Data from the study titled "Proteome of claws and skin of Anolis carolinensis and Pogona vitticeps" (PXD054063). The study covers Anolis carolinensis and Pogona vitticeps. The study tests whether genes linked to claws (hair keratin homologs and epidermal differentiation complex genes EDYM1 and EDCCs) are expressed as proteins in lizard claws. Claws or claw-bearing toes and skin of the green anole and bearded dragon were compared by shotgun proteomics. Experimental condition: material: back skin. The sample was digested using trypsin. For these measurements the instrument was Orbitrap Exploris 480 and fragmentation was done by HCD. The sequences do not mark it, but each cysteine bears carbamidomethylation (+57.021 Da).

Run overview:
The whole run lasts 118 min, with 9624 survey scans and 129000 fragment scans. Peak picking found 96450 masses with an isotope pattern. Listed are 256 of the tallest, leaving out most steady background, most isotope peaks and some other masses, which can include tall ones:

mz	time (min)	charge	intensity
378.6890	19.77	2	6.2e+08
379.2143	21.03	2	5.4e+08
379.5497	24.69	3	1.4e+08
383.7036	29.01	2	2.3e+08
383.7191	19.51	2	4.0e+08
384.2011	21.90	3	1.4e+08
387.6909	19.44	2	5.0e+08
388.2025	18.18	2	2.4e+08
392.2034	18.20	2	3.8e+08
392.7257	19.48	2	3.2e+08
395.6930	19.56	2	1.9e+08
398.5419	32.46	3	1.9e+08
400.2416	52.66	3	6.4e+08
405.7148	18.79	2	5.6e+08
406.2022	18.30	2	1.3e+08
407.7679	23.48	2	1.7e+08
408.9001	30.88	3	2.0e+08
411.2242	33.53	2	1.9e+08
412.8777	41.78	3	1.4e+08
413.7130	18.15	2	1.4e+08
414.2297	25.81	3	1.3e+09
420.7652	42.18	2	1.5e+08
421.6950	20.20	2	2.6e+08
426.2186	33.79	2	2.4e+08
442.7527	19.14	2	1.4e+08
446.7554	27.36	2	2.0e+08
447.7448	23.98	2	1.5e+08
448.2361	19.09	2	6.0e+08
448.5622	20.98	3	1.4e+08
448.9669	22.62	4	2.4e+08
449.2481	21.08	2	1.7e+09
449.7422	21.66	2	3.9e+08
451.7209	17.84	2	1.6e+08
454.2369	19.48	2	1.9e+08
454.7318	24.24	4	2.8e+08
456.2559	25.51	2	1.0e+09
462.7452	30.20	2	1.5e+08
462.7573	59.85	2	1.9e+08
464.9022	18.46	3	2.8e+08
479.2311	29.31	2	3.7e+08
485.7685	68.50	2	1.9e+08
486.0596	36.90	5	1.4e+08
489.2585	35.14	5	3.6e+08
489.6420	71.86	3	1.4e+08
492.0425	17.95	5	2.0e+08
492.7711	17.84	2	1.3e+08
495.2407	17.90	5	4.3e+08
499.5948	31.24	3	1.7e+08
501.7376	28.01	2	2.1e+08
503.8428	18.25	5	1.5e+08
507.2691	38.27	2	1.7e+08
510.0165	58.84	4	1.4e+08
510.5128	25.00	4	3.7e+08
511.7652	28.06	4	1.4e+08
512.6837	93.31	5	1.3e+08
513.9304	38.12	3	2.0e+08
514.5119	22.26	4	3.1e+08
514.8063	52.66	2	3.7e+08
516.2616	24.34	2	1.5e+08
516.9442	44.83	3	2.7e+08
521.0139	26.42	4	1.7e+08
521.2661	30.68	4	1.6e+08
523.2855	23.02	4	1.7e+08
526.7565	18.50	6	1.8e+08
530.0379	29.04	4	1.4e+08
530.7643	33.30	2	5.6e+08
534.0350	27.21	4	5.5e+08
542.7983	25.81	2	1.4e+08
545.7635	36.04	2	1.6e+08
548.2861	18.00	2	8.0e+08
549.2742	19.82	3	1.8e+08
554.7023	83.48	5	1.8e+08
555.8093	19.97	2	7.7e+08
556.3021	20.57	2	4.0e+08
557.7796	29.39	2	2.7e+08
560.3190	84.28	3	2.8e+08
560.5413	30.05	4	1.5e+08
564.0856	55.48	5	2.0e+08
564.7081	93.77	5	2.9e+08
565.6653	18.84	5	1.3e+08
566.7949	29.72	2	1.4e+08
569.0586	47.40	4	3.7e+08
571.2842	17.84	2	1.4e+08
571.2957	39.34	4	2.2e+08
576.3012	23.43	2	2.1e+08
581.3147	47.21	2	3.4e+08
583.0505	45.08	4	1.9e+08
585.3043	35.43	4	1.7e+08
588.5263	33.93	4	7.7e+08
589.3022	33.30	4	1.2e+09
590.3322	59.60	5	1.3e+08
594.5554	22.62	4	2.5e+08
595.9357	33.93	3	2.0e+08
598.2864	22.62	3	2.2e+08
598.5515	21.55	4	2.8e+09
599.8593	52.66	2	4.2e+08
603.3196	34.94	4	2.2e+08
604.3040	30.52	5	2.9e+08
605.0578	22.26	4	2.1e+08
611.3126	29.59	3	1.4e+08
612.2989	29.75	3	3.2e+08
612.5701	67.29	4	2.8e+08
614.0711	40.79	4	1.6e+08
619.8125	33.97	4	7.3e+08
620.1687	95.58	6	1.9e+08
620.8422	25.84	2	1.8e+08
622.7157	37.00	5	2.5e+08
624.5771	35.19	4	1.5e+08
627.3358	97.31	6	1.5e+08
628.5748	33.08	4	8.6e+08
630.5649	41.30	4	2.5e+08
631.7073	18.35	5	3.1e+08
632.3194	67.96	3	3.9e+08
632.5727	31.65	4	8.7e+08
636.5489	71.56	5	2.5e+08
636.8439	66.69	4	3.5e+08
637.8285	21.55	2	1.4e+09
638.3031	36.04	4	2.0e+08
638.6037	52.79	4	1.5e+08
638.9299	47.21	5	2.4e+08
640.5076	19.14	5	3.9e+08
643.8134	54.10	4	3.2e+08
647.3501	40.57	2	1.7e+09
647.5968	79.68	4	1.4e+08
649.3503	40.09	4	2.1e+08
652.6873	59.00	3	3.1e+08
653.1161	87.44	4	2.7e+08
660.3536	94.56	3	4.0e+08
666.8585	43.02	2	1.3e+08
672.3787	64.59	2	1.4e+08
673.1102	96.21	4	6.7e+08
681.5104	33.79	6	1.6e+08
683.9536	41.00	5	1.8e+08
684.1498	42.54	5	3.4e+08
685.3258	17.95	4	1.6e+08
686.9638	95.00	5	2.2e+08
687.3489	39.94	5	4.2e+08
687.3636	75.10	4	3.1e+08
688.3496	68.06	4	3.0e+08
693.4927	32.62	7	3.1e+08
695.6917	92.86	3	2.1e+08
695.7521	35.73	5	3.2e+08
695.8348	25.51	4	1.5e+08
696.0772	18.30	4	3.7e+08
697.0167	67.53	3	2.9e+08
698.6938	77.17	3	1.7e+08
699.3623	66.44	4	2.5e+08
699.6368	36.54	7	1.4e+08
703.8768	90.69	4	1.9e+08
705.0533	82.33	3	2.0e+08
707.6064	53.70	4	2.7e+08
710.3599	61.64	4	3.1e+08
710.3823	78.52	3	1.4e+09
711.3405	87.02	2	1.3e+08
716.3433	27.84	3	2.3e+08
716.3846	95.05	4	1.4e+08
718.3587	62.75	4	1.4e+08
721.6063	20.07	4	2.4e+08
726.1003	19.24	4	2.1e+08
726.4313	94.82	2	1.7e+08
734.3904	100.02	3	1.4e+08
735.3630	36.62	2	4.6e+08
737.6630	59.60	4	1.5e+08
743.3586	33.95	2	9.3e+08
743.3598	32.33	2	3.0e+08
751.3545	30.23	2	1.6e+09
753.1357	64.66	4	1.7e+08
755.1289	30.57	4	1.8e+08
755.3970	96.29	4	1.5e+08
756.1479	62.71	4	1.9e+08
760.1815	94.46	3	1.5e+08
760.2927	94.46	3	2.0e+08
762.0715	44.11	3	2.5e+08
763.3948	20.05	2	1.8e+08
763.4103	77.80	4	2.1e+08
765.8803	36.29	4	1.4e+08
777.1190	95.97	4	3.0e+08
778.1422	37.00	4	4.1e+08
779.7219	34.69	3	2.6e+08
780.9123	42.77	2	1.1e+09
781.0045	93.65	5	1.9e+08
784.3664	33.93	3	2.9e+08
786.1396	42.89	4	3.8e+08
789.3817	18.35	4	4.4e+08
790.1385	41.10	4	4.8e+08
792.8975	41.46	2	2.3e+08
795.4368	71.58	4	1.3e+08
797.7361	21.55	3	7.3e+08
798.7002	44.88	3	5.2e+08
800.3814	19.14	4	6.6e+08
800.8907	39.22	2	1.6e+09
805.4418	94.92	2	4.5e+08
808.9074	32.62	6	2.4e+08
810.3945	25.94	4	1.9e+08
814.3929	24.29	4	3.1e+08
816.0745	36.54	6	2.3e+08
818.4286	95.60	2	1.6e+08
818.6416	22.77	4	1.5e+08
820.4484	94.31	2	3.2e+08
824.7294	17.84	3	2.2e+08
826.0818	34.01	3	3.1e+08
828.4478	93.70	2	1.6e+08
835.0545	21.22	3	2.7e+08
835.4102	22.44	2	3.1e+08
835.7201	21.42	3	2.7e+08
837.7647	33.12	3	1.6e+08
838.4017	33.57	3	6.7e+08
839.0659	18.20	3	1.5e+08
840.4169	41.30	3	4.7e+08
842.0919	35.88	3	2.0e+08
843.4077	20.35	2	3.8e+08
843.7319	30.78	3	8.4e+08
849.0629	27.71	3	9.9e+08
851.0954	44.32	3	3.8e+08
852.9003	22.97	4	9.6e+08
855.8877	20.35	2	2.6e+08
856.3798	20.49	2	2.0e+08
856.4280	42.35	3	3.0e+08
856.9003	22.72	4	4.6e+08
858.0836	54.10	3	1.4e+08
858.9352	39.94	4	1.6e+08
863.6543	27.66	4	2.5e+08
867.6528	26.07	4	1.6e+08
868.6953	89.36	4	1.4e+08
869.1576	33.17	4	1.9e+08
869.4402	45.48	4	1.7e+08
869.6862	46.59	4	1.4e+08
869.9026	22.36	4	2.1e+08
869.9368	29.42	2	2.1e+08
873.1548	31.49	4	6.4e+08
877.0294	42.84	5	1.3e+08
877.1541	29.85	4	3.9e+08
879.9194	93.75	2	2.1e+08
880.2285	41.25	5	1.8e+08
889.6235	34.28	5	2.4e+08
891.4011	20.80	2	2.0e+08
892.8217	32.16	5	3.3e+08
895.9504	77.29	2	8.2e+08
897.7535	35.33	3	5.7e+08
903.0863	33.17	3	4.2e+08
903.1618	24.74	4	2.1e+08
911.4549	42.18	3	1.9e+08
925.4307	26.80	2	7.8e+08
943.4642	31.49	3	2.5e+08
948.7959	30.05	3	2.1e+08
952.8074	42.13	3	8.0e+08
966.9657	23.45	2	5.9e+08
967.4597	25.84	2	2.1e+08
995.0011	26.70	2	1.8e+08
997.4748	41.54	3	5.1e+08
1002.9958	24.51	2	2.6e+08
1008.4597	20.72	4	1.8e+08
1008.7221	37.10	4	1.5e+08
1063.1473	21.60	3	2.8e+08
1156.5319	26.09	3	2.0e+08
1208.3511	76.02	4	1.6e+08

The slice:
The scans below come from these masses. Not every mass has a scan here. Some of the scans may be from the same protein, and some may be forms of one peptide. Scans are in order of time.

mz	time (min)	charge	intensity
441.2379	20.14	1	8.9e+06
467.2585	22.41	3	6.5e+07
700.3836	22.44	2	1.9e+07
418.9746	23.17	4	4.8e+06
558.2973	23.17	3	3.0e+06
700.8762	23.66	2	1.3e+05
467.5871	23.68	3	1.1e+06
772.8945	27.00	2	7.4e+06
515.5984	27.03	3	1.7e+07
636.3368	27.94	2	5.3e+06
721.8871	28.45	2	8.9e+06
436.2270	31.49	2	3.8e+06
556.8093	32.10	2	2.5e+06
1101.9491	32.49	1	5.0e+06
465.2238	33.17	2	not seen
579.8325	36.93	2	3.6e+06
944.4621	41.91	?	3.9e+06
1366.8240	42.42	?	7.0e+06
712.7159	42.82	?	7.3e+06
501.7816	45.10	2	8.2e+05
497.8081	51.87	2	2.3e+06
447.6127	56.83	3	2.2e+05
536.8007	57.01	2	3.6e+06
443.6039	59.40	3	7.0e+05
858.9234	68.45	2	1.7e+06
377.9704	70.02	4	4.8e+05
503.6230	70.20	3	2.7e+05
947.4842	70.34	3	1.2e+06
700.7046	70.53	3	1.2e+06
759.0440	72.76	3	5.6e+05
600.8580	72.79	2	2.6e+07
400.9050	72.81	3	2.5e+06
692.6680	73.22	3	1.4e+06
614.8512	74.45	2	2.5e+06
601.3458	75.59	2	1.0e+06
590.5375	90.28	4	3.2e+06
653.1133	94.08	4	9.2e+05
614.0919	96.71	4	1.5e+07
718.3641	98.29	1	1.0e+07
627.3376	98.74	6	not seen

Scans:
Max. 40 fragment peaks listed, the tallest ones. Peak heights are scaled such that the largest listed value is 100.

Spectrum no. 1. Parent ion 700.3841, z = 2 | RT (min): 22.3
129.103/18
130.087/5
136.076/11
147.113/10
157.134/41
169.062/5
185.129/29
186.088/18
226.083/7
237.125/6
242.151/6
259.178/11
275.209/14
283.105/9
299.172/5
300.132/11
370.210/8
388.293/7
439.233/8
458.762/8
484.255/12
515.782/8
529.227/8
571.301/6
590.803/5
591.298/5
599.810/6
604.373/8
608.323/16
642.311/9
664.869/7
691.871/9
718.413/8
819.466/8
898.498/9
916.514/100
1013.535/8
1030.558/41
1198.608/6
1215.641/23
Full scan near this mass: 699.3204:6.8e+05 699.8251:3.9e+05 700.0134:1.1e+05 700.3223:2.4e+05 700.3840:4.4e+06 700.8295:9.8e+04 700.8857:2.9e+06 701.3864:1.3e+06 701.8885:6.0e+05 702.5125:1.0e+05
Ion assignments:
147.113  y1 +K
275.209  y2 +K
388.293  y3 +I
604.373  y5 +SE
718.413  y6 +N
819.466  y7 +T
916.514  y8 +P
458.762  y8++
1030.558  y9 +N
515.782  y9++
1215.641  y11 +GQ
608.323  y11++
664.869  y12++ +L
185.129  b2 +AL
242.151  b3 +G
370.210  b4 +Q
484.255  b5 +N
129.103  y1-H2O
130.087  y1-NH3
898.498  y8-H2O
1013.535  y9-NH3
571.301  y10-NH3++
1198.608  y11-NH3
599.810  y11-NH3++
157.134  a2
691.871  precursor-NH3++
186.088  internal GQ
299.172  internal LGQ
300.132  internal GQN
529.227  internal PTNSE
642.311  internal PTNSEI
Peptide: ALGQNPTNSEIKK
P(correct): 99%
Lower-ranked matches: nothing close
Source protein: Calglandulin (MYL1, A0A6J0SRC1)

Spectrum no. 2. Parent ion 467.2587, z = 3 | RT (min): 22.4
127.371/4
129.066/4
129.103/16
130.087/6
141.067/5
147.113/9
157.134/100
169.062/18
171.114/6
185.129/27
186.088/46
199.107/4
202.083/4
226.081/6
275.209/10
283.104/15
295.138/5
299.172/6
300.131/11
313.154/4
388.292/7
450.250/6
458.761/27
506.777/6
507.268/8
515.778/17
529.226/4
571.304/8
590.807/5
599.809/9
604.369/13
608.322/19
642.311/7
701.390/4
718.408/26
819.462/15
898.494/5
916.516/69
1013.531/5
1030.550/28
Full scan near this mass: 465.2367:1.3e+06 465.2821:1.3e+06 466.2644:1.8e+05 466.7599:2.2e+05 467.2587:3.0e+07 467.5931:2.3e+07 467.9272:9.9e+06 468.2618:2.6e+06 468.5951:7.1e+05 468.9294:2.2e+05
Same neutral mass as scan 1, at another charge and at about the same time. Recurring here: scan 1's y5, y6, y7, y8, y8++, y9, y9++ and y11++.
Ion assignments:
147.113  y1 +K
275.209  y2 +K
388.292  y3 +I
604.369  y5 +SE
718.408  y6 +N
819.462  y7 +T
916.516  y8 +P
458.761  y8++
1030.550  y9 +N
515.778  y9++
608.322  y11++ +GQ
185.129  b2 +AL
129.103  y1-H2O
130.087  y1-NH3
701.390  y6-NH3
898.494  y8-H2O
450.250  y8-NH3++
1013.531  y9-NH3
506.777  y9-H2O++
507.268  y9-NH3++
571.304  y10-NH3++
599.809  y11-NH3++
157.134  a2
171.114  internal LG
186.088  internal GQ
199.107  internal PT
202.083  internal NS
299.172  internal LGQ
300.131  internal GQN
313.154  internal NPT
529.226  internal PTNSE
642.311  internal PTNSEI
Peptide: ALGQNPTNSEIKK
P(correct): 99%
Lower-ranked matches: nothing close
Source protein: Calglandulin (MYL1, A0A6J0SRC1)

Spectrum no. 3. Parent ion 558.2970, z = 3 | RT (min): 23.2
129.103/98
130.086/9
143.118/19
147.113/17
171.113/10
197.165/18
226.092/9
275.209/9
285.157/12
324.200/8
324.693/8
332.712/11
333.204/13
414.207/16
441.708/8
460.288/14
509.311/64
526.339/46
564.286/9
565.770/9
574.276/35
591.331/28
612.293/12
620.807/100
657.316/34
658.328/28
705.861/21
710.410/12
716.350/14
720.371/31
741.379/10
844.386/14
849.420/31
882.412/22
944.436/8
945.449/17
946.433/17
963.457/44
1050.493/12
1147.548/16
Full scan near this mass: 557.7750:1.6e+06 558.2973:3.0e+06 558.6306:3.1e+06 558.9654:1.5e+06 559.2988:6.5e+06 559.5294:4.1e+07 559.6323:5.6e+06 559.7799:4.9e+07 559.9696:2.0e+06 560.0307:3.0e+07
Ion assignments:
147.113  y1 +K
275.209  y2 +K
460.288  y4 +NA
591.331  y5 +M
720.371  y6 +E
849.420  y7 +E
963.457  y8 +N
1050.493  y9 +S
1147.548  y10 +P
574.276  y10++
716.350  y13++ +LGN
526.339  b5
710.410  b7 +PS
129.103  y1-H2O
130.086  y1-NH3
945.449  y8-H2O
946.433  y8-NH3
565.770  y10-NH3++
509.311  b5-NH3
143.118  internal LG-CO
171.113  internal LG
285.157  internal LGN
Peptide: KILGNPSNEEMNAKK
P(correct): 99%
Lower-ranked matches: nothing close
Source protein: Calglandulin (MYL1, A0A6J0SRC1)

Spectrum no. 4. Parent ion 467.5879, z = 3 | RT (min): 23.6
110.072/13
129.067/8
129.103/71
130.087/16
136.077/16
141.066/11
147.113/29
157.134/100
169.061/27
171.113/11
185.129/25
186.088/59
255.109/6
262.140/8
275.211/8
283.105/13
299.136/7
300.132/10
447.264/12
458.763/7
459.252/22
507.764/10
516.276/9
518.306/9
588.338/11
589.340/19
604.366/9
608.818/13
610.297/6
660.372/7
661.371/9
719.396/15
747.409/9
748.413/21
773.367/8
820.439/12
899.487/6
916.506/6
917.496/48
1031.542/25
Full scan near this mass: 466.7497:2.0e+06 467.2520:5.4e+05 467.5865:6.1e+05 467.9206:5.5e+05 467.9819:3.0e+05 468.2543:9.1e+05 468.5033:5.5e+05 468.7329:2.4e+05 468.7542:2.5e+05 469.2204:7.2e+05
Against scan 2, this peptide measures about 0.99 Da heavier. The peaks in common include that scan's b2, y1, y2 and y5. Moved by the same mass, divided by the ion's charge: that scan's y6 to 719.396, y7 to 820.439, y8 to 917.496, y8++ to 459.252, y9 to 1031.542.
Ion assignments:
147.113  y1 +K
275.211  y2 +K
604.366  y5 +SEI
719.396  y6 +N[Deamidated]
820.439  y7 +T
917.496  y8 +P
459.252  y8++
1031.542  y9 +N
516.276  y9++
608.818  y11++ +GQ
185.129  b2 +AL
129.103  y1-H2O
130.087  y1-NH3
899.487  y8-H2O
507.764  y9-NH3++
157.134  a2
171.113  internal LG
186.088  internal GQ
300.132  internal GQN
Peptide: ALGQNPTN[Deamidated]SEIKK
P(correct): 99%
Lower-ranked matches: nothing close
Source protein: Calglandulin (MYL1, A0A6J0SRC1)

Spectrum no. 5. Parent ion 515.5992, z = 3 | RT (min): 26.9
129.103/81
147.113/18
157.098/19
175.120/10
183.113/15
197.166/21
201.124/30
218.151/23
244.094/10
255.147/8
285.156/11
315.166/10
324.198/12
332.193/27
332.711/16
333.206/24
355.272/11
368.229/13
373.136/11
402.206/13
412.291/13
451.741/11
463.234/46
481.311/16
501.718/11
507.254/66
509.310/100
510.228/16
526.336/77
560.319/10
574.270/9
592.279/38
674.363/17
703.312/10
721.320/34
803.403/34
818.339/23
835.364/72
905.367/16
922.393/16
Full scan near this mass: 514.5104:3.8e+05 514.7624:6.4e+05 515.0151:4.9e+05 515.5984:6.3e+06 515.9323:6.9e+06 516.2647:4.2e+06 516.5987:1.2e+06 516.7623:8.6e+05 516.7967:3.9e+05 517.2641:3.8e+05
Compared with scan 3, this peptide measures about 128.09 Da lighter. Recurring here: scan 3's b5 and y1. Moved by the same mass: that scan's y4 to 332.193 (y3 here), y5 to 463.234 (y4 here), y6 to 592.279 (y5 here), y7 to 721.320 (y6 here), y8 to 835.364 (y7 here).
Ion assignments:
147.113  y1 +K
218.151  y2 +A
332.193  y3 +N
463.234  y4 +M
592.279  y5 +E
721.320  y6 +E
835.364  y7 +N
922.393  y8 +S
510.228  y9++ +P
355.272  b3 +KIL
412.291  b4 +G
526.336  b5 +N
129.103  y1-H2O
201.124  y2-NH3
315.166  y3-NH3
574.270  y5-H2O
703.312  y6-H2O
818.339  y7-NH3
905.367  y8-NH3
501.718  y9-NH3++
509.310  b5-NH3
244.094  internal NE
285.156  internal LGN
373.136  internal NEE
Peptide: KILGNPSNEEMNAK
P(correct): 99%
Lower-ranked matches: nothing close
Source protein: Calglandulin (MYL1, A0A6J0SRC1)

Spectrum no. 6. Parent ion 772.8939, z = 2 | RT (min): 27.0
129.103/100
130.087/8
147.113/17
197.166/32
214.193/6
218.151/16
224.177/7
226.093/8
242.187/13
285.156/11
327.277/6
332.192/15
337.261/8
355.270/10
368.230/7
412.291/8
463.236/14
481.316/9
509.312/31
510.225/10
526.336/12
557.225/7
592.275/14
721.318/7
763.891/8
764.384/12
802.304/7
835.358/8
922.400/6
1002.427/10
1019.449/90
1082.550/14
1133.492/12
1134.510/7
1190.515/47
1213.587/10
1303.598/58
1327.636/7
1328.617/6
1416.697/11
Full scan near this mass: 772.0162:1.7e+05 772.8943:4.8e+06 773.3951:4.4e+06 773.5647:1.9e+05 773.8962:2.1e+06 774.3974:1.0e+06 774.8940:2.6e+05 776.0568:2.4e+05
The same neutral mass as scan 5, in a different charge state and at about the same time. Shared peaks include that scan's y2, y3, y4, y5, y6, y7, y8 and y9++.
Ion assignments:
147.113  y1 +K
218.151  y2 +A
332.192  y3 +N
463.236  y4 +M
592.275  y5 +E
721.318  y6 +E
835.358  y7 +N
922.400  y8 +S
1019.449  y9 +P
510.225  y9++
1133.492  y10 +N
1190.515  y11 +G
1303.598  y12 +L
1416.697  y13 +I
242.187  b2 +KI
355.270  b3 +L
412.291  b4 +G
526.336  b5 +N
1082.550  b10
1213.587  b11 +M
1327.636  b12 +N
129.103  y1-H2O
130.087  y1-NH3
1002.427  y9-NH3
224.177  b2-H2O
337.261  b3-H2O
509.312  b5-NH3
214.193  a2
327.277  a3
763.891  precursor-H2O++
764.384  precursor-NH3++
285.156  internal LGN
557.225  internal PSNEE
Peptide: KILGNPSNEEMNAK
P(correct): 99%
Lower-ranked matches: nothing close
Source protein: Calglandulin (MYL1, A0A6J0SRC1)

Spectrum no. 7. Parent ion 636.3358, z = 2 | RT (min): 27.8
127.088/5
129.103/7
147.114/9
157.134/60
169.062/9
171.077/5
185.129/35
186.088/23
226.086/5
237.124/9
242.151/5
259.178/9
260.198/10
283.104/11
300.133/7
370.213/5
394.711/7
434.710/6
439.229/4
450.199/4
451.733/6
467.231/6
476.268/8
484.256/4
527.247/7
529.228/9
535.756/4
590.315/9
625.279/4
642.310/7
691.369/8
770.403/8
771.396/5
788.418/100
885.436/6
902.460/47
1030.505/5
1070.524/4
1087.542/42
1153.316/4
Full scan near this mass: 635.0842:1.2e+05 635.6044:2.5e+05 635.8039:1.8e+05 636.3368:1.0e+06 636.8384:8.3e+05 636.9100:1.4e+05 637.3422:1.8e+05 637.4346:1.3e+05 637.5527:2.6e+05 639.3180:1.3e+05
Compared with scan 1, this peptide measures about 128.10 Da lighter. Shared peaks include that scan's b2, b3, b4, b5 and y1. Shifted by that mass: that scan's y3 to 260.198 (y2 here), y5 to 476.268 (y4 here), y6 to 590.315 (y5 here), y7 to 691.369 (y6 here), y8 to 788.418 (y7 here).
Ion assignments:
147.114  y1 +K
260.198  y2 +I
476.268  y4 +SE
590.315  y5 +N
691.369  y6 +T
788.418  y7 +P
394.711  y7++
902.460  y8 +N
451.733  y8++
1030.505  y9 +Q
1087.542  y10 +G
185.129  b2 +AL
242.151  b3 +G
370.213  b4 +Q
484.256  b5 +N
129.103  y1-H2O
770.403  y7-H2O
771.396  y7-NH3
885.436  y8-NH3
1070.524  y10-NH3
535.756  y10-NH3++
467.231  b5-NH3
157.134  a2
186.088  internal GQ
300.133  internal GQN
529.228  internal PTNSE
642.310  internal PTNSEI
Peptide: ALGQNPTNSEIK
P(correct): 99%
Lower-ranked matches: nothing close
Source protein: Calglandulin (MYL1, A0A6J0SRC1)

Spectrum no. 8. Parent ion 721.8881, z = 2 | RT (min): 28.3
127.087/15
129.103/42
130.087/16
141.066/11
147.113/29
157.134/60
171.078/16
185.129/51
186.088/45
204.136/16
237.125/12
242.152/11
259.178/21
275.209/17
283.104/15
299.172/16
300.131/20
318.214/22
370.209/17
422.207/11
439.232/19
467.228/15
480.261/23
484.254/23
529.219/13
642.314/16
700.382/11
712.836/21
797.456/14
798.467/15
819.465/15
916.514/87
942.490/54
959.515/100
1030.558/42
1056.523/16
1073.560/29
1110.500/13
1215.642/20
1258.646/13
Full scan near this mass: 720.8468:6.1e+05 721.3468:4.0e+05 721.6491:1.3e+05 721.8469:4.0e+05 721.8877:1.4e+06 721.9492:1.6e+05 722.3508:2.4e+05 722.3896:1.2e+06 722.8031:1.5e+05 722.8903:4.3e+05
Relative to scan 2, this peptide measures about 43.01 Da heavier. Shared peaks include scan 2's b2 and y1. Moved by the same mass, divided by the ion's charge: scan 2's y2 to 318.214, y8 to 959.515, y8++ to 480.261, y9 to 1073.560.
Ion assignments:
147.113  y1 +K
318.214  y2 +K[Carbamyl]
959.515  y8
480.261  y8++
1073.560  y9 +N
1258.646  y11 +GQ
185.129  b2 +AL
242.152  b3 +G
370.209  b4 +Q
484.254  b5 +N
129.103  y1-H2O
130.087  y1-NH3
942.490  y8-NH3
1056.523  y9-NH3
467.228  b5-NH3
157.134  a2
186.088  internal GQ
299.172  internal LGQ
300.131  internal GQN
642.314  internal PTNSEI
Peptide: ALGQNPTNSEIK[Carbamyl]K
P(correct): 80%
Lower-ranked matches: nothing close
Source protein: Calglandulin (MYL1, A0A6J0SRC1), if the peptide is right

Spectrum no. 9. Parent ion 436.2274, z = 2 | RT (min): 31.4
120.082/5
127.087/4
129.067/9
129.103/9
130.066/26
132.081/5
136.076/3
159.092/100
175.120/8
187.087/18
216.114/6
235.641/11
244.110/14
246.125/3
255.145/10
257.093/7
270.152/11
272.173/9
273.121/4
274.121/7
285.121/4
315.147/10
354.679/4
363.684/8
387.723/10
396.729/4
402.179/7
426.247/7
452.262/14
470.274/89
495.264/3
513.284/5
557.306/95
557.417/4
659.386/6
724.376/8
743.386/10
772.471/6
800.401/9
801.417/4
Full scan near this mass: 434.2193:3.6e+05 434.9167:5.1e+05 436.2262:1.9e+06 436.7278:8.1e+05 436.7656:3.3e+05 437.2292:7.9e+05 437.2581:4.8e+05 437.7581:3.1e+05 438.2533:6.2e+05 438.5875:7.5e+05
Ion assignments:
175.120  y1 +R
272.173  y2 +P
470.274  y4 +PT
235.641  y4++
557.306  y5 +S
743.386  y6 +W
800.401  y7 +G
129.067  b2 +AG
315.147  b3 +W
402.179  b4 +S
255.145  y2-NH3
452.262  y4-H2O
270.152  y5-H2O++
363.684  y6-NH3++
216.114  internal GW-CO
244.110  internal GW
246.125  internal WS-CO
274.121  internal WS
159.092  immonium W
Peptide: AGWSPTPR
P(correct): 99%
Lower-ranked matches: nothing close
Source protein: Complement factor H isoform X1 (CFH, A0ABM5G969)

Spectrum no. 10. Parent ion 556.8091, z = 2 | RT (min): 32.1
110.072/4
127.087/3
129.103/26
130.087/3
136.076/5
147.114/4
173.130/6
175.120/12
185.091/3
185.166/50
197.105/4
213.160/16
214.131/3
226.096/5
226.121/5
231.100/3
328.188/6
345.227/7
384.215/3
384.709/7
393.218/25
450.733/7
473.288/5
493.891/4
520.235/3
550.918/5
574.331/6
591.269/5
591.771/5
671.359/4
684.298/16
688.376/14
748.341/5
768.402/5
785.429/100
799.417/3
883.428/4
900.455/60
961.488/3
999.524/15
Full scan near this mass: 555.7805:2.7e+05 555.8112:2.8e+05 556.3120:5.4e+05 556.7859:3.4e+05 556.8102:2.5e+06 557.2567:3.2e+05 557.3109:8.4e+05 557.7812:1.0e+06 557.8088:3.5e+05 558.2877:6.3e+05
Ion assignments:
175.120  y1 +R
345.227  y3 +GL
473.288  y4 +Q
574.331  y5 +T
688.376  y6 +N
785.429  y7 +P
393.218  y7++
900.455  y8 +D
450.733  y8++
999.524  y9 +V
213.160  b2 +IV
328.188  b3 +D
384.215  y7-H2O++
384.709  y7-NH3++
883.428  y8-NH3
185.166  a2
Peptide: IVDPNTQGLR
P(correct): 99%
Lower-ranked matches: nothing close
Source protein: Uncharacterized protein isoform X1 (LOC110076508, A0ABM5G8W1)

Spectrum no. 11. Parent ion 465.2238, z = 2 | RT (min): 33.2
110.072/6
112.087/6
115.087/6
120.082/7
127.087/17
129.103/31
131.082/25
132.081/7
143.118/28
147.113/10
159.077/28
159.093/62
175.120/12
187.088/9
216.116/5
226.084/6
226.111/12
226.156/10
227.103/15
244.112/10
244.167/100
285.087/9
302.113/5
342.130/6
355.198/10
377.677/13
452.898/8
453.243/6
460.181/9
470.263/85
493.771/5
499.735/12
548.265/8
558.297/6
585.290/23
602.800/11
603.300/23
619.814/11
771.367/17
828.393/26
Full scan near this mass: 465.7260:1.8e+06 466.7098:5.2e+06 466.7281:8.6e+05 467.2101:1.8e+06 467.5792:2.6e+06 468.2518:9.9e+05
Ion assignments:
147.113  y1 +K
244.167  y2 +P
470.263  y4 +PE
585.290  y5 +D
771.367  y6 +W
828.393  y7 +G
159.077  b2 +TG
460.181  b4 +WD
129.103  y1-H2O
226.156  y2-H2O
355.198  y3-H2O
377.677  y6-NH3++
131.082  a2
227.103  internal PE
302.113  internal WD
342.130  internal DPE
159.093  immonium W
Peptide: TGWDPEPK
P(correct): 99%
Lower-ranked matches: nothing close
Source protein: Complement factor H isoform X1 (CFH, A0ABM5G969)

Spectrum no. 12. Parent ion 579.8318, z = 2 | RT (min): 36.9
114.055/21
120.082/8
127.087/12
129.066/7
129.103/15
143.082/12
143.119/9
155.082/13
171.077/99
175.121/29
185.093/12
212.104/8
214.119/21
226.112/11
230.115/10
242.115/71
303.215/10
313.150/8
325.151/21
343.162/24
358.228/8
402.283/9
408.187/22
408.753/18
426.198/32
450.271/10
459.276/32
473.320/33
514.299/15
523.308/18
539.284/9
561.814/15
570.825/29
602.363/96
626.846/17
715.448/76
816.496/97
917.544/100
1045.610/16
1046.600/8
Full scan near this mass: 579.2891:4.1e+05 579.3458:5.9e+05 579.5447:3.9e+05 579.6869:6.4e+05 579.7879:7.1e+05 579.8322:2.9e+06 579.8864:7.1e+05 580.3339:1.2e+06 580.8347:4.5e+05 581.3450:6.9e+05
Ion assignments:
175.121  y1 +R
303.215  y2 +K
402.283  y3 +V
473.320  y4 +A
602.363  y5 +E
715.448  y6 +I
358.228  y6++
816.496  y7 +T
408.753  y7++
917.544  y8 +T
459.276  y8++
1045.610  y10 +GA
523.308  y10++
114.055  b1 +[Acetyl]-A
171.077  b2 +G
242.115  b3 +A
343.162  b4 +T
450.271  y8-H2O++
514.299  y10-H2O++
325.151  b4-H2O
426.198  b5-H2O
539.284  b6-H2O
143.082  a2
214.119  a3
570.825  precursor-H2O++
129.066  internal GA
212.104  internal GAT-H2O
230.115  internal GAT
Peptide: [Acetyl]-AGATTIEAVKR
P(correct): 99%
Lower-ranked matches: nothing close
Source protein: Tropomyosin alpha-3 chain isoform X9 (TPM3, A0A6J0V4K7)

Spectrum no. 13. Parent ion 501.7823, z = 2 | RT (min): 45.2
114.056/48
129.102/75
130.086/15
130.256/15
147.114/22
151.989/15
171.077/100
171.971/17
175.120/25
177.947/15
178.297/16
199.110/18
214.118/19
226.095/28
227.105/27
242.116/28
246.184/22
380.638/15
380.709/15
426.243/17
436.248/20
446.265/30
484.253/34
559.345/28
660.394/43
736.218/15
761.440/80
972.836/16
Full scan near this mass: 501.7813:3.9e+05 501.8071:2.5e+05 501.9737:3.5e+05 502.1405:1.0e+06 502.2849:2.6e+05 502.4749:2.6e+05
Relative to scan 12, this peptide measures about 156.10 Da lighter. The peaks in common include scan 12's b1, b2 and b3. Shifted by that mass: that scan's y2 to 147.114 (y1 here), y3 to 246.184 (y2 here), y5 to 446.265 (y4 here), y6 to 559.345 (y5 here), y7 to 660.394 (y6 here).
Ion assignments:
147.114  y1 +K
246.184  y2 +V
446.265  y4 +EA
559.345  y5 +I
660.394  y6 +T
761.440  y7 +T
114.056  b1 +[Acetyl]-A
171.077  b2 +G
242.116  b3 +A
129.102  y1-H2O
130.086  y1-NH3
436.248  y9-H2O++
214.118  a3
Peptide: [Acetyl]-AGATTIEAVK
P(correct): 99%
Lower-ranked matches: nothing close
Source protein: Tropomyosin alpha-3 chain isoform X9 (TPM3, A0A6J0V4K7)

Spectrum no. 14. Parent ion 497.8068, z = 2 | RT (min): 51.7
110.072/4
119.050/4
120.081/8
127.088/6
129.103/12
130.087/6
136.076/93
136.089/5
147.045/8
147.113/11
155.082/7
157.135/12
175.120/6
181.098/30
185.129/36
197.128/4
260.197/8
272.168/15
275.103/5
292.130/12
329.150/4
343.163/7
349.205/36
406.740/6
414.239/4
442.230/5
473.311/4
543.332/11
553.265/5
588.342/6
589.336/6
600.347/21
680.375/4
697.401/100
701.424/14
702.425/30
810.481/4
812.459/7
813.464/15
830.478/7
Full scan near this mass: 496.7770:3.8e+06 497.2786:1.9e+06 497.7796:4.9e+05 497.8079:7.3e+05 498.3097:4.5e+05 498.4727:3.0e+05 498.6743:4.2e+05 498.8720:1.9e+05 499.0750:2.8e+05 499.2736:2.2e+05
Ion assignments:
175.120  y1 +R
543.332  y5
272.168  y5++
600.347  y6 +G
697.401  y7 +P
349.205  y7++
810.481  y8 +I
185.129  b2 +IA
680.375  y7-NH3
157.135  a2
127.088  internal PG-CO
155.082  internal PG
197.128  internal PV
Peptide: IAIPGPVTAR
P(correct): 85%
Lower-ranked matches: nothing close
Source protein: Complement factor H isoform X1 (CFH, A0ABM5G969)

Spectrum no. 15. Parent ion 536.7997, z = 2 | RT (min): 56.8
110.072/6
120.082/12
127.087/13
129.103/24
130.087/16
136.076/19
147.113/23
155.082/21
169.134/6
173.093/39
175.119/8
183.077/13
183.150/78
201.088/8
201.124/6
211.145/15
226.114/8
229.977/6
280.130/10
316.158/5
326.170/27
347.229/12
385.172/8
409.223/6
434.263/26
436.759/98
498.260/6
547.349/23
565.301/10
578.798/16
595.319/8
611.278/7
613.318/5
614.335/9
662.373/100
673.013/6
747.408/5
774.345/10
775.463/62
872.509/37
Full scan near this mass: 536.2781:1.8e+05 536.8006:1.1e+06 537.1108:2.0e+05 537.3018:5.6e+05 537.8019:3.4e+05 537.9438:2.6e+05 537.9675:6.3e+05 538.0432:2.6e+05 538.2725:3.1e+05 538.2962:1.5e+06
Ion assignments:
147.113  y1 +K
347.229  y3 +SI
434.263  y4 +S
547.349  y5 +L
662.373  y6 +D
775.463  y7 +I
872.509  y8 +P
436.759  y8++
201.088  b2 +EA
129.103  y1-H2O
130.087  y1-NH3
183.077  b2-H2O
280.130  b3-H2O
173.093  a2
183.150  internal PI-CO
201.124  internal LS
211.145  internal PI
326.170  internal PID
613.318  internal PIDLSS
Peptide: EAPIDLSSIK
P(correct): 99%
Lower-ranked matches: nothing close
Source protein: Calglandulin (MYL1, A0A6J0SRC1)

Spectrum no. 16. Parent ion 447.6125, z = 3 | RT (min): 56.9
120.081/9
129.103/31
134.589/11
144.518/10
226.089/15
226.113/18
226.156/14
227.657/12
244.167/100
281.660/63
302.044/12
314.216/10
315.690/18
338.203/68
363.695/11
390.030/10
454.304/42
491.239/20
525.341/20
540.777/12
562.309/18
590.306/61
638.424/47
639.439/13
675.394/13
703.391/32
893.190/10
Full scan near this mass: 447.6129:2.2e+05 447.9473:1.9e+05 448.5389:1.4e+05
Ion assignments:
244.167  y2 +PK
454.304  y4 +PL
227.657  y4++
525.341  y5 +A
638.424  y6 +I
491.239  b4
590.306  b5 +V
703.391  b6 +I
129.103  y1-H2O
226.156  y2-H2O
562.309  a5
675.394  a6
Peptide: GYRNVIIAPLPK
P(correct): 90%
Lower-ranked matches: nothing close
Source protein: Protein-glutamine gamma-glutamyltransferase 2 (TGM2, A0ABM5G4V5)

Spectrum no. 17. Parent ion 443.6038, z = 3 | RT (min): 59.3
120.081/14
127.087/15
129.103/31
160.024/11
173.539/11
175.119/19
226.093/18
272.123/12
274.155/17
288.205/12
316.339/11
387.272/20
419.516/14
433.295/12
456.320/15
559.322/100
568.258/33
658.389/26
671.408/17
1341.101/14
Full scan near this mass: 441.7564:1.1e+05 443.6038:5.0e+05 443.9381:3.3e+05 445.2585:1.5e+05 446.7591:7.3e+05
Ion assignments:
175.119  y1 +R
288.205  y2 +I
387.272  y3 +V
559.322  y5 +GD
658.389  y6 +V
456.320  b4
671.408  b6 +SQ
272.123  internal VGD
Peptide: KITLSQVGDVIR
P(correct): 99%
Lower-ranked matches: nothing close
Source protein: Calglandulin (MYL1, A0A6J0SRC1)

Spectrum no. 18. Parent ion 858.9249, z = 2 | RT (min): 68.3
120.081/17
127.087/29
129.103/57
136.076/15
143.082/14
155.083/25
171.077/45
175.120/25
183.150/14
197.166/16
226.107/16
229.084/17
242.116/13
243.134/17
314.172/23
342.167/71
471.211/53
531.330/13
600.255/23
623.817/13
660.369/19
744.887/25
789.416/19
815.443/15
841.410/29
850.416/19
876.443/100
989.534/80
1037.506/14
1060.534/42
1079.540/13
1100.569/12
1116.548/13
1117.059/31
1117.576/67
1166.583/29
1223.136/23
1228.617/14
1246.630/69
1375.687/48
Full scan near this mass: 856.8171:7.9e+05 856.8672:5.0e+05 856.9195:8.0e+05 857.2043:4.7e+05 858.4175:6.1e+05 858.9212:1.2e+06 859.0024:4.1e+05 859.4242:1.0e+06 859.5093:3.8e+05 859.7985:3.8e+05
Ion assignments:
175.120  y1 +R
531.330  y4 +EKV
660.369  y5 +E
789.416  y6 +E
876.443  y7 +S
989.534  y8 +L
1117.576  y9 +Q
1246.630  y10 +E
623.817  y10++
1375.687  y11 +E
744.887  y12++ +L
229.084  b2 +[Acetyl]-AD
342.167  b3 +L
471.211  b4 +E
600.255  b5 +E
841.410  b7 +QL
1100.569  y9-NH3
1228.617  y10-H2O
314.172  a3
850.416  precursor-NH3++
243.134  internal LE
Peptide: [Acetyl]-ADLEEQLSEEEKVR
P(correct): 99%
Lower-ranked matches: nothing close
Source protein: F-actin-capping protein subunit alpha (CAPZA2, A0A6J0TGQ2)

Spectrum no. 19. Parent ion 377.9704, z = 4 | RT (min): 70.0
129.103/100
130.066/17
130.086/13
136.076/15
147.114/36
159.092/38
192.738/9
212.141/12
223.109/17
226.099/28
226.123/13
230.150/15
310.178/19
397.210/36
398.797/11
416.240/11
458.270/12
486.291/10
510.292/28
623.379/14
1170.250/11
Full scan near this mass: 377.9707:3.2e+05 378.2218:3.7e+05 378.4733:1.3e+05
Ion assignments:
147.114  y1 +K
310.178  y2 +Y
397.210  y3 +S
510.292  y4 +L
623.379  y5 +I
230.150  b2 +TK
458.270  b4 +ID
129.103  y1-H2O
130.086  y1-NH3
212.141  b2-H2O
136.076  immonium Y
159.092  immonium W
Peptide: TKIDWNKILSYK
P(correct): 99%
Lower-ranked matches: nothing close
Source protein: F-actin-capping protein subunit alpha (CAPZA2, A0A6J0TGQ2)

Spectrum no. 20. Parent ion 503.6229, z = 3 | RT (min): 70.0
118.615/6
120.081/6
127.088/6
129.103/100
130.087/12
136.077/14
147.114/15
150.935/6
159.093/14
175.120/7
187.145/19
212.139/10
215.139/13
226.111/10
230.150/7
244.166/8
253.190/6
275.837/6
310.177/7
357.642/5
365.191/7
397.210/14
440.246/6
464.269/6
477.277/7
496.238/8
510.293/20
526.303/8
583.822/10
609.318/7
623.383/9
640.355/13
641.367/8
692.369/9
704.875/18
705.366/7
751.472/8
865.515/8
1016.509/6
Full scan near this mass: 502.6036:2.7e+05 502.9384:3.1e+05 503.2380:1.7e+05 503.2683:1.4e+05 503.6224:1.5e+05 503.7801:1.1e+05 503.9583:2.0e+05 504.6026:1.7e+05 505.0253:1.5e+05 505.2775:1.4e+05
The same neutral mass as scan 19, in a different charge state and at about the same time. Recurring here: scan 19's b2, y1, y2, y3, y4 and y5.
Ion assignments:
147.114  y1 +K
310.177  y2 +Y
397.210  y3 +S
510.293  y4 +L
623.383  y5 +I
751.472  y6 +K
865.515  y7 +N
526.303  y8++ +W
583.822  y9++ +D
640.355  y10++ +I
230.150  b2 +TK
129.103  y1-H2O
130.087  y1-NH3
212.139  b2-H2O
440.246  b4-H2O
136.077  immonium Y
159.093  immonium W
Peptide: TKIDWNKILSYK
P(correct): 99%
Lower-ranked matches: nothing close
Source protein: F-actin-capping protein subunit alpha (CAPZA2, A0A6J0TGQ2)

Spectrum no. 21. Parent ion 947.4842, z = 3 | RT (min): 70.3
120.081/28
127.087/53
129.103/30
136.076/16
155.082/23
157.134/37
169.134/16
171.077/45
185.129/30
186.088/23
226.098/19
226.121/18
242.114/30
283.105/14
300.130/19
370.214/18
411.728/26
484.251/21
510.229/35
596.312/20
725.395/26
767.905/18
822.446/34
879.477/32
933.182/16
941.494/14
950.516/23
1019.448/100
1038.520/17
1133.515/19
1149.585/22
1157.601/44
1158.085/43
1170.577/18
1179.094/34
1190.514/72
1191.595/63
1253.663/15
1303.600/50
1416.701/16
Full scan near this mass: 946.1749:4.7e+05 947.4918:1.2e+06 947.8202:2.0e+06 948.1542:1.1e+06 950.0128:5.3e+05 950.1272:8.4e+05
Ion assignments:
1019.448  y9
510.229  y9++
1190.514  y11 +GN
1303.600  y12 +L
1416.701  y13 +I
1179.094  y21++
185.129  b2 +AL
370.214  b4 +GQ
484.251  b5 +N
1253.663  b12
129.103  y1-H2O
1170.577  y21-NH3++
157.134  a2
300.130  internal GQN
Peptide: ALGQNPTNSEIKK[Carbamyl]ILGNPSNEEMNAK
P(correct): 25%
Lower-ranked matches: ALGQNPTNSEIK[Carbamyl]KILGNPSNEEMNAK 15%
Localization is not certain.
Source protein: Calglandulin (MYL1, A0A6J0SRC1), if the peptide is right

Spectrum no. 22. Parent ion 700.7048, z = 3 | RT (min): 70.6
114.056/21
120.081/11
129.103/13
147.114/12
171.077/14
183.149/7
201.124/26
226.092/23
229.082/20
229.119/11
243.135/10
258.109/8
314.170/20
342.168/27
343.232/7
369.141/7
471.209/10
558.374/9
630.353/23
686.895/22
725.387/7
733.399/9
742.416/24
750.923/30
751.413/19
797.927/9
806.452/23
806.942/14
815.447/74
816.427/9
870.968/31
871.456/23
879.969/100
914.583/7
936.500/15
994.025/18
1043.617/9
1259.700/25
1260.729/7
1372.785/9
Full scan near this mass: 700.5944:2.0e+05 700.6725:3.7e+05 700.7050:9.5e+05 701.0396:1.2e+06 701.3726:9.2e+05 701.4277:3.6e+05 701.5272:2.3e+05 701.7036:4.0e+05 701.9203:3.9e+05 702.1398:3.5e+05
Compared with scan 18, this peptide measures about 383.26 Da heavier. Shared peaks include scan 18's b2, b3 and b4. Shifted by that mass: that scan's y1 to 558.374 (y5 here), y4 to 914.583 (y8 here), y5 to 1043.617 (y9 here), y7 to 1259.700 (y11 here), y8 to 1372.785 (y12 here).
Ion assignments:
147.114  y1 +K
558.374  y5
914.583  y8 +EKV
1043.617  y9 +E
1259.700  y11 +SE
630.353  y11++
1372.785  y12 +L
686.895  y12++
750.923  y13++ +Q
815.447  y14++ +E
879.969  y15++ +E
994.025  y17++ +DL
114.056  b1 +[Acetyl]-A
229.082  b2 +D
342.168  b3 +L
471.209  b4 +E
129.103  y1-H2O
201.124  y2-NH3
742.416  y13-NH3++
870.968  y15-H2O++
871.456  y15-NH3++
314.170  a3
229.119  internal DL
243.135  internal LE
258.109  internal EQ
Peptide: [Acetyl]-ADLEEQLSEEEKVRIAAK
P(correct): 99%
Lower-ranked matches: nothing close
Source protein: F-actin-capping protein subunit alpha (CAPZA2, A0A6J0TGQ2)

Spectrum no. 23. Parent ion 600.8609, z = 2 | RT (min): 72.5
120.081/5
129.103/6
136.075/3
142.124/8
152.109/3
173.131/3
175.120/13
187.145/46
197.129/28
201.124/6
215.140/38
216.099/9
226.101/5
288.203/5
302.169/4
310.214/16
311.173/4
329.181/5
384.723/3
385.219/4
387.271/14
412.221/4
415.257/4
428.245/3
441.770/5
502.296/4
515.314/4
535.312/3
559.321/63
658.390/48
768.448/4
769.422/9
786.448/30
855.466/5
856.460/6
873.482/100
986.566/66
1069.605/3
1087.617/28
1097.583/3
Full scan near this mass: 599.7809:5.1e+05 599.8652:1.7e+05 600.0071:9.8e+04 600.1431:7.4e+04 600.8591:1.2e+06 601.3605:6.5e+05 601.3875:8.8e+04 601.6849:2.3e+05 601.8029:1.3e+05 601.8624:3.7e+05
Relative to scan 17, this peptide measures about 128.08 Da lighter. Recurring here: that scan's y1, y2, y3, y5 and y6.
Ion assignments:
175.120  y1 +R
288.203  y2 +I
387.271  y3 +V
502.296  y4 +D
559.321  y5 +G
658.390  y6 +V
786.448  y7 +Q
873.482  y8 +S
986.566  y9 +L
1087.617  y10 +T
215.140  b2 +IT
415.257  b4 +LS
768.448  y7-H2O
769.422  y7-NH3
384.723  y7-H2O++
385.219  y7-NH3++
855.466  y8-H2O
856.460  y8-NH3
428.245  y8-H2O++
1069.605  y10-H2O
535.312  y10-H2O++
197.129  b2-H2O
310.214  b3-H2O
187.145  a2
173.131  internal LS-CO
201.124  internal LS
216.099  internal SQ
311.173  internal LSQ-H2O
329.181  internal LSQ
Peptide: ITLSQVGDVIR
P(correct): 90%
Lower-ranked matches: nothing close
Source protein: Calglandulin (MYL1, A0A6J0SRC1)

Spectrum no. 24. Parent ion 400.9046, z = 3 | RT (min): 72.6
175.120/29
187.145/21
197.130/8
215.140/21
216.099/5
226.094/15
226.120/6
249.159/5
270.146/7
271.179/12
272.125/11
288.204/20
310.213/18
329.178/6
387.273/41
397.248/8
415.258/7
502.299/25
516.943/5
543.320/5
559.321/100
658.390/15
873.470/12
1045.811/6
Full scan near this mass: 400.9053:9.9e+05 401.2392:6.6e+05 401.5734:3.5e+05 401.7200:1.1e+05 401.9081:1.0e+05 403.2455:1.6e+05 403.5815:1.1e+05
The same neutral mass as scan 23, in a different charge state and at about the same time. Shared peaks include that scan's b2, b4, y1, y2, y3, y4, y5 and y6.
Ion assignments:
175.120  y1 +R
288.204  y2 +I
387.273  y3 +V
502.299  y4 +D
559.321  y5 +G
658.390  y6 +V
215.140  b2 +IT
415.258  b4 +LS
543.320  b5 +Q
271.179  y2-NH3
197.130  b2-H2O
310.213  b3-H2O
397.248  b4-H2O
187.145  a2
216.099  internal SQ
272.125  internal VGD
Peptide: ITLSQVGDVIR
P(correct): 99%
Lower-ranked matches: nothing close
Source protein: Calglandulin (MYL1, A0A6J0SRC1)

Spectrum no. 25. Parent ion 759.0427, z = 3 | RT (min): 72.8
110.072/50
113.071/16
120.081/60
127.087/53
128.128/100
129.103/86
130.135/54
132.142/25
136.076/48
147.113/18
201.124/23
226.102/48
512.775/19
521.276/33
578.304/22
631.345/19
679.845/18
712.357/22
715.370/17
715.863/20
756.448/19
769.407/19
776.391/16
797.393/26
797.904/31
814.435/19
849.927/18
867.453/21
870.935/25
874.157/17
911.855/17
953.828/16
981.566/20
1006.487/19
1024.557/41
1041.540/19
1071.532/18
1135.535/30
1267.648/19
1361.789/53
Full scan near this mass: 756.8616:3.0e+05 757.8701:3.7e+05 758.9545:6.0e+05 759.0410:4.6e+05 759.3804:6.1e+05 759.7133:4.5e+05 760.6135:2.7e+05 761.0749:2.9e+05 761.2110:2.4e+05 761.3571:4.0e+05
Ion assignments:
814.435  y6
1024.557  y8 +PL
1267.648  y10 +NE
715.863  y11++ +Y
797.393  y12++ +Y
870.935  y13++ +F
201.124  b2 +LS
110.072  immonium H
120.081  immonium F
136.076  immonium Y
Peptide: LSNGYFYYNEPLHSFPK[Carbamyl]R
P(correct): 35%
Lower-ranked matches: nothing close
Source protein: Complement factor H isoform X1 (CFH, A0ABM5G969), if the peptide is right

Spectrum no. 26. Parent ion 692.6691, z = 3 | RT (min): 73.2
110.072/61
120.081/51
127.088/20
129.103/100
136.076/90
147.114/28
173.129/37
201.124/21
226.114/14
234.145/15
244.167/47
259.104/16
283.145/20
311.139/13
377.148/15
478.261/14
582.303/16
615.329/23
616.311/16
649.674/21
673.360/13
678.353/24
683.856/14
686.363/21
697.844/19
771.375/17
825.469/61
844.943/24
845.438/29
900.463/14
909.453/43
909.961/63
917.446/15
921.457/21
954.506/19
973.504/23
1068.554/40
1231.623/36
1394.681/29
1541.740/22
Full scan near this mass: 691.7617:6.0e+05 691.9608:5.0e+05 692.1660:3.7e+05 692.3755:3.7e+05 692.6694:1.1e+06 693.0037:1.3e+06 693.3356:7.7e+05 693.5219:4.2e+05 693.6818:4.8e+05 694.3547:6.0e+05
Ion assignments:
147.114  y1 +K
244.167  y2 +P
478.261  y4 +SF
615.329  y5 +H
825.469  y7 +PL
954.506  y8 +E
1068.554  y9 +N
1231.623  y10 +Y
616.311  y10++
1394.681  y11 +Y
697.844  y11++
1541.740  y12 +F
771.375  y12++
201.124  b2 +LS
129.103  y1-H2O
173.129  a2
259.104  internal SNG
283.145  internal YF-CO
311.139  internal YF
582.303  internal PLHSF
110.072  immonium H
120.081  immonium F
136.076  immonium Y
Peptide: LSNGYFYYNEPLHSFPK
P(correct): 99%
Lower-ranked matches: nothing close
Source protein: Complement factor H isoform X1 (CFH, A0ABM5G969)

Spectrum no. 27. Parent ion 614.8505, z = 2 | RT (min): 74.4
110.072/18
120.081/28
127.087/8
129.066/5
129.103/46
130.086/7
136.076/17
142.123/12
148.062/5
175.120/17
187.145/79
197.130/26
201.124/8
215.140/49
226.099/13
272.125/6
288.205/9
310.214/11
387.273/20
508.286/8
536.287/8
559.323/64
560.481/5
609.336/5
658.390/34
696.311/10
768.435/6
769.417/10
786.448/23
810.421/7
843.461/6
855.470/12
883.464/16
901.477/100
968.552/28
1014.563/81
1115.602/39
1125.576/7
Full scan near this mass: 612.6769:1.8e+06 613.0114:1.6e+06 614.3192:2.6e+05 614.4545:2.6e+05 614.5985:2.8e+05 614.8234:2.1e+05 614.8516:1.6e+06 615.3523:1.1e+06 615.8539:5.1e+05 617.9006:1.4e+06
Relative to scan 23, this peptide measures about 27.98 Da heavier. Shared peaks include that scan's b2, y1, y2, y3, y5, y6 and y7. Moved by the same mass: that scan's y8 to 901.477, y9 to 1014.563, y10 to 1115.602.
Ion assignments:
175.120  y1 +R
288.205  y2 +I
387.273  y3 +V
559.323  y5 +GD
658.390  y6 +V
786.448  y7 +Q
901.477  y8 +S[Formyl]
1014.563  y9 +L
1115.602  y10 +T
215.140  b2 +IT
768.435  y7-H2O
769.417  y7-NH3
883.464  y8-H2O
197.130  b2-H2O
310.214  b3-H2O
187.145  a2
272.125  internal VGD
Peptide: ITLS[Formyl]QVGDVIR
P(correct): 90%
Lower-ranked matches: nothing close
Source protein: Calglandulin (MYL1, A0A6J0SRC1)

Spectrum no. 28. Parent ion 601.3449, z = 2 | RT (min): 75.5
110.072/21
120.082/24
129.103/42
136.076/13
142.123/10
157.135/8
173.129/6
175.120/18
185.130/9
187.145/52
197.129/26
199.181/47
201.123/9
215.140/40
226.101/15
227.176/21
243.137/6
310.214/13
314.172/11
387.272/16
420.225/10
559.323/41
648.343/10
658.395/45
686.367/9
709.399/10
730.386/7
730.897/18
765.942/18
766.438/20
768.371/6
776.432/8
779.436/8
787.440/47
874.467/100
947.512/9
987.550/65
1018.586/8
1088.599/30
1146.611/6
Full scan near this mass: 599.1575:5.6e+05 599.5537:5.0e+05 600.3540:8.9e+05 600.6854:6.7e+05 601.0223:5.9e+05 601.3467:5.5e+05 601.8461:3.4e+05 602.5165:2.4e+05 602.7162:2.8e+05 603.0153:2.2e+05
Against scan 23, this peptide measures about 0.97 Da heavier. Shared peaks include that scan's b2, y1, y3, y5 and y6. Moved by the same mass: scan 23's y8 to 874.467, y9 to 987.550, y10 to 1088.599.
Ion assignments:
175.120  y1 +R
387.272  y3 +VI
559.323  y5 +GD
658.395  y6 +V
787.440  y7 +Q[Deamidated]
874.467  y8 +S
987.550  y9 +L
1088.599  y10 +T
215.140  b2 +IT
197.129  b2-H2O
310.214  b3-H2O
187.145  a2
173.129  internal LS-CO
201.123  internal LS
Peptide: ITLSQ[Deamidated]VGDVIR
P(correct): 99%
Lower-ranked matches: nothing close
Source protein: Calglandulin (MYL1, A0A6J0SRC1)

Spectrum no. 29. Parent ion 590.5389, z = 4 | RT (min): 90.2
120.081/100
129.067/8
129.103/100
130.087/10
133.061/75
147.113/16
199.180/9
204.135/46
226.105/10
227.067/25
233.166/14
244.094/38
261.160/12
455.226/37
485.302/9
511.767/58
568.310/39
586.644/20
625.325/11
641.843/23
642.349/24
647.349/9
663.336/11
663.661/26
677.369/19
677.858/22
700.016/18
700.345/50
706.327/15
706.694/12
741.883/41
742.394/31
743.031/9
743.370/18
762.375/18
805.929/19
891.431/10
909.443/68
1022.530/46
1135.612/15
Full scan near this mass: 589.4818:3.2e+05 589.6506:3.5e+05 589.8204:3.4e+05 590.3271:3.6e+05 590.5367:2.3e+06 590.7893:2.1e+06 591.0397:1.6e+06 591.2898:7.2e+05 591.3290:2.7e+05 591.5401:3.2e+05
Ion assignments:
147.113  y1 +K
204.135  y2 +G
647.349  y6
762.375  y7 +D
909.443  y8 +F
455.226  y8++
1022.530  y9 +L
511.767  y9++
1135.612  y10 +L
568.310  y10++
641.843  y11++ +F
677.369  y12++ +A
741.883  y13++ +E
805.929  y14++ +K
586.644  y15+++ +F
663.336  y17+++ +DD
244.094  b2 +DQ
129.103  y1-H2O
130.087  y1-NH3
891.431  y8-H2O
227.067  b2-NH3
233.166  internal FL-CO
261.160  internal FL
120.081  immonium F
642.349  y11++ isotope
Peptide: DQQDDFKEAFLLFDRTGEGK
P(correct): 99%
Lower-ranked matches: nothing close
Source protein: Calglandulin (MYL1, A0A6J0SRC1)

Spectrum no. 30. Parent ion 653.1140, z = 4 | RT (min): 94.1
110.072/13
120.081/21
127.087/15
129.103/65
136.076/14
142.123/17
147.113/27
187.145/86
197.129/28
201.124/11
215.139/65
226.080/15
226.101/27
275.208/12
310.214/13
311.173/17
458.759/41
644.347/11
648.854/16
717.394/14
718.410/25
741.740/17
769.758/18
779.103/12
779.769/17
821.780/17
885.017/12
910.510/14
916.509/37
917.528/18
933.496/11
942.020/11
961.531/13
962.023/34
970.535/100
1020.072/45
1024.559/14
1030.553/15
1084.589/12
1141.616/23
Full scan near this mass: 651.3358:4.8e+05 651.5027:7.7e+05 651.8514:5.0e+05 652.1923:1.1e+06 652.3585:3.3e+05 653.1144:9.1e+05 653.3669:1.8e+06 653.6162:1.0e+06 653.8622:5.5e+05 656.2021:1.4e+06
Ion assignments:
147.113  y1 +K
275.208  y2 +K
718.410  y6
916.509  y8 +PT
458.759  y8++
1030.553  y9 +N
942.020  y17++
970.535  y18++ +G
1020.072  y19++ +V
1141.616  y21++ +S[Formyl]Q
215.139  b2 +IT
821.780  b23+++
129.103  y1-H2O
961.531  y18-H2O++
962.023  y18-NH3++
197.129  b2-H2O
310.214  b3-H2O
187.145  a2
648.854  precursor-NH3++++
Peptide: ITLS[Formyl]QVGDVIRALGQNPTNSEIKK
P(correct): 40%
Lower-ranked matches: nothing close
Source protein: Calglandulin (MYL1, A0A6J0SRC1), if the peptide is right

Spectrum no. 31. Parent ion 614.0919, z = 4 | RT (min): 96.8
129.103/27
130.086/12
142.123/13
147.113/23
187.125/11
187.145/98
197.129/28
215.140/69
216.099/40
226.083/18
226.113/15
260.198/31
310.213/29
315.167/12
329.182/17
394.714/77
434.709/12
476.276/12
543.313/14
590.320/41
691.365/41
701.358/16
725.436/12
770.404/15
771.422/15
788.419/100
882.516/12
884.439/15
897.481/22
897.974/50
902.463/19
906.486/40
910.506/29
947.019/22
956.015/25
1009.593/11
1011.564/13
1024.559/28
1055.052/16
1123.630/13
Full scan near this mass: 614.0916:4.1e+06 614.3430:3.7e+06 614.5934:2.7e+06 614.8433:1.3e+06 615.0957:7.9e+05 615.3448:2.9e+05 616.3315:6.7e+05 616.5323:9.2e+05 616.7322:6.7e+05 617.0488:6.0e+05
Against scan 7, the neutral mass is about 1181.68 Da heavier. Recurring here: scan 7's y1, y2, y4, y5, y6, y7, y7++ and y8.
Ion assignments:
147.113  y1 +K
260.198  y2 +I
476.276  y4 +SE
590.320  y5 +N
691.365  y6 +T
788.419  y7 +P
394.714  y7++
902.463  y8 +N
906.486  y17++
956.015  y18++ +V
215.140  b2 +IT
543.313  b5 +LSQ
129.103  y1-H2O
130.086  y1-NH3
770.404  y7-H2O
897.481  y17-H2O++
897.974  y17-NH3++
947.019  y18-H2O++
1055.052  y20-NH3++
197.129  b2-H2O
310.213  b3-H2O
187.145  a2
216.099  internal SQ
315.167  internal SQV
329.182  internal LSQ
Peptide: ITLSQVGDVIRALGQNPTNSEIK
P(correct): 90%
Lower-ranked matches: nothing close
Source protein: Calglandulin (MYL1, A0A6J0SRC1)

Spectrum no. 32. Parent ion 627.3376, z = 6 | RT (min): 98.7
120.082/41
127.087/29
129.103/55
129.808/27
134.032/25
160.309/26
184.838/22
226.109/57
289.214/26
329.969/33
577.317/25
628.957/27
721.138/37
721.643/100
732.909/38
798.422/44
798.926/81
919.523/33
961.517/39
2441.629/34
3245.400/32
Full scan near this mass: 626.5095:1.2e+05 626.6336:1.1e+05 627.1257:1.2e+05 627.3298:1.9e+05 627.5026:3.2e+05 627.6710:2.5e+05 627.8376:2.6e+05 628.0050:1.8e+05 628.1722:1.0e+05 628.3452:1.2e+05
Ion assignments: none made
Peptide: unidentified

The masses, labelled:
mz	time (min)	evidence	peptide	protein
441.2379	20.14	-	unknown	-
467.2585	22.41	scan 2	ALGQNPTNSEIKK	MYL1
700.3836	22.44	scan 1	ALGQNPTNSEIKK	MYL1
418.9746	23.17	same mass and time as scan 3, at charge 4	KILGNPSNEEMNAKK	MYL1
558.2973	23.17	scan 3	KILGNPSNEEMNAKK	MYL1
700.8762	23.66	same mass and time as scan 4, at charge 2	ALGQNPTN[Deamidated]SEIKK	MYL1
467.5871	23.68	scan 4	ALGQNPTN[Deamidated]SEIKK	MYL1
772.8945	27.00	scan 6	KILGNPSNEEMNAK	MYL1
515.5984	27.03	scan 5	KILGNPSNEEMNAK	MYL1
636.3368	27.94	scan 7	ALGQNPTNSEIK	MYL1
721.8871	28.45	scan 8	ALGQNPTNSEIK[Carbamyl]K (uncertain)	MYL1, if the peptide is right
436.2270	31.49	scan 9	AGWSPTPR	CFH
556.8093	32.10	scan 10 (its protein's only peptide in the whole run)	IVDPNTQGLR	Uncharacterized protein isoform X1 (A0ABM5G8W1) (rests on one peptide)
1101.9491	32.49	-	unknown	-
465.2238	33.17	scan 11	TGWDPEPK	CFH
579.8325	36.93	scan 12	[Acetyl]-AGATTIEAVKR	TPM3
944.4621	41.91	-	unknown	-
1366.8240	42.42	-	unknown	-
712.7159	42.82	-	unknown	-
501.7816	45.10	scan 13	[Acetyl]-AGATTIEAVK	TPM3
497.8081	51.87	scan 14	IAIPGPVTAR	CFH
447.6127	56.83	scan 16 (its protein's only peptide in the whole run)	GYRNVIIAPLPK	TGM2 (rests on one peptide)
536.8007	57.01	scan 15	EAPIDLSSIK	MYL1
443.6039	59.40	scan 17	KITLSQVGDVIR	MYL1
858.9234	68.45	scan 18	[Acetyl]-ADLEEQLSEEEKVR	CAPZA2
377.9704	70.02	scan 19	TKIDWNKILSYK	CAPZA2
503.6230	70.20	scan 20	TKIDWNKILSYK	CAPZA2
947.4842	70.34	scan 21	ALGQNPTNSEIKK[Carbamyl]ILGNPSNEEMNAK (only a guess)	MYL1, if the peptide is right
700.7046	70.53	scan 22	[Acetyl]-ADLEEQLSEEEKVRIAAK	CAPZA2
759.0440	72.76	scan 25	LSNGYFYYNEPLHSFPK[Carbamyl]R (only a guess)	CFH, if the peptide is right
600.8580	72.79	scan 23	ITLSQVGDVIR	MYL1
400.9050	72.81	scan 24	ITLSQVGDVIR	MYL1
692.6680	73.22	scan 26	LSNGYFYYNEPLHSFPK	CFH
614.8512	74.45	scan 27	ITLS[Formyl]QVGDVIR	MYL1
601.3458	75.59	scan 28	ITLSQ[Deamidated]VGDVIR	MYL1
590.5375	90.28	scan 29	DQQDDFKEAFLLFDRTGEGK	MYL1
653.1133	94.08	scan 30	ITLS[Formyl]QVGDVIRALGQNPTNSEIKK (only a guess)	MYL1, if the peptide is right
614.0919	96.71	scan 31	ITLSQVGDVIRALGQNPTNSEIK	MYL1
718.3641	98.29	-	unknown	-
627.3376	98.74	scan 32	unknown	-

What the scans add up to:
- Scans 1, 2, 3, 4, 5, 6, 7, 15, 17, 23, 24, 27, 28, 29 and 31: 9 peptides of Calglandulin (MYL1, A0A6J0SRC1). These scans cover residues 30-39 and 45-102 of its 189 residues. Scans 8, 21 and 30 may belong here too.
- Scans 9, 11, 14 and 26: 4 peptides of Complement factor H isoform X1 (CFH, A0ABM5G969). These scans cover residues 333-349, 379-386, 439-446 and 732-741 of its 1228 residues. Scan 25 may belong here too.
- Scans 12 and 13: 2 peptides of Tropomyosin alpha-3 chain isoform X9 (TPM3, A0A6J0V4K7). These scans cover residues 2-12 of its 248 residues.
- Scans 18, 19, 20 and 22: 3 peptides of F-actin-capping protein subunit alpha (CAPZA2, A0A6J0TGQ2). These scans cover residues 2-19 and 267-278 of its 286 residues.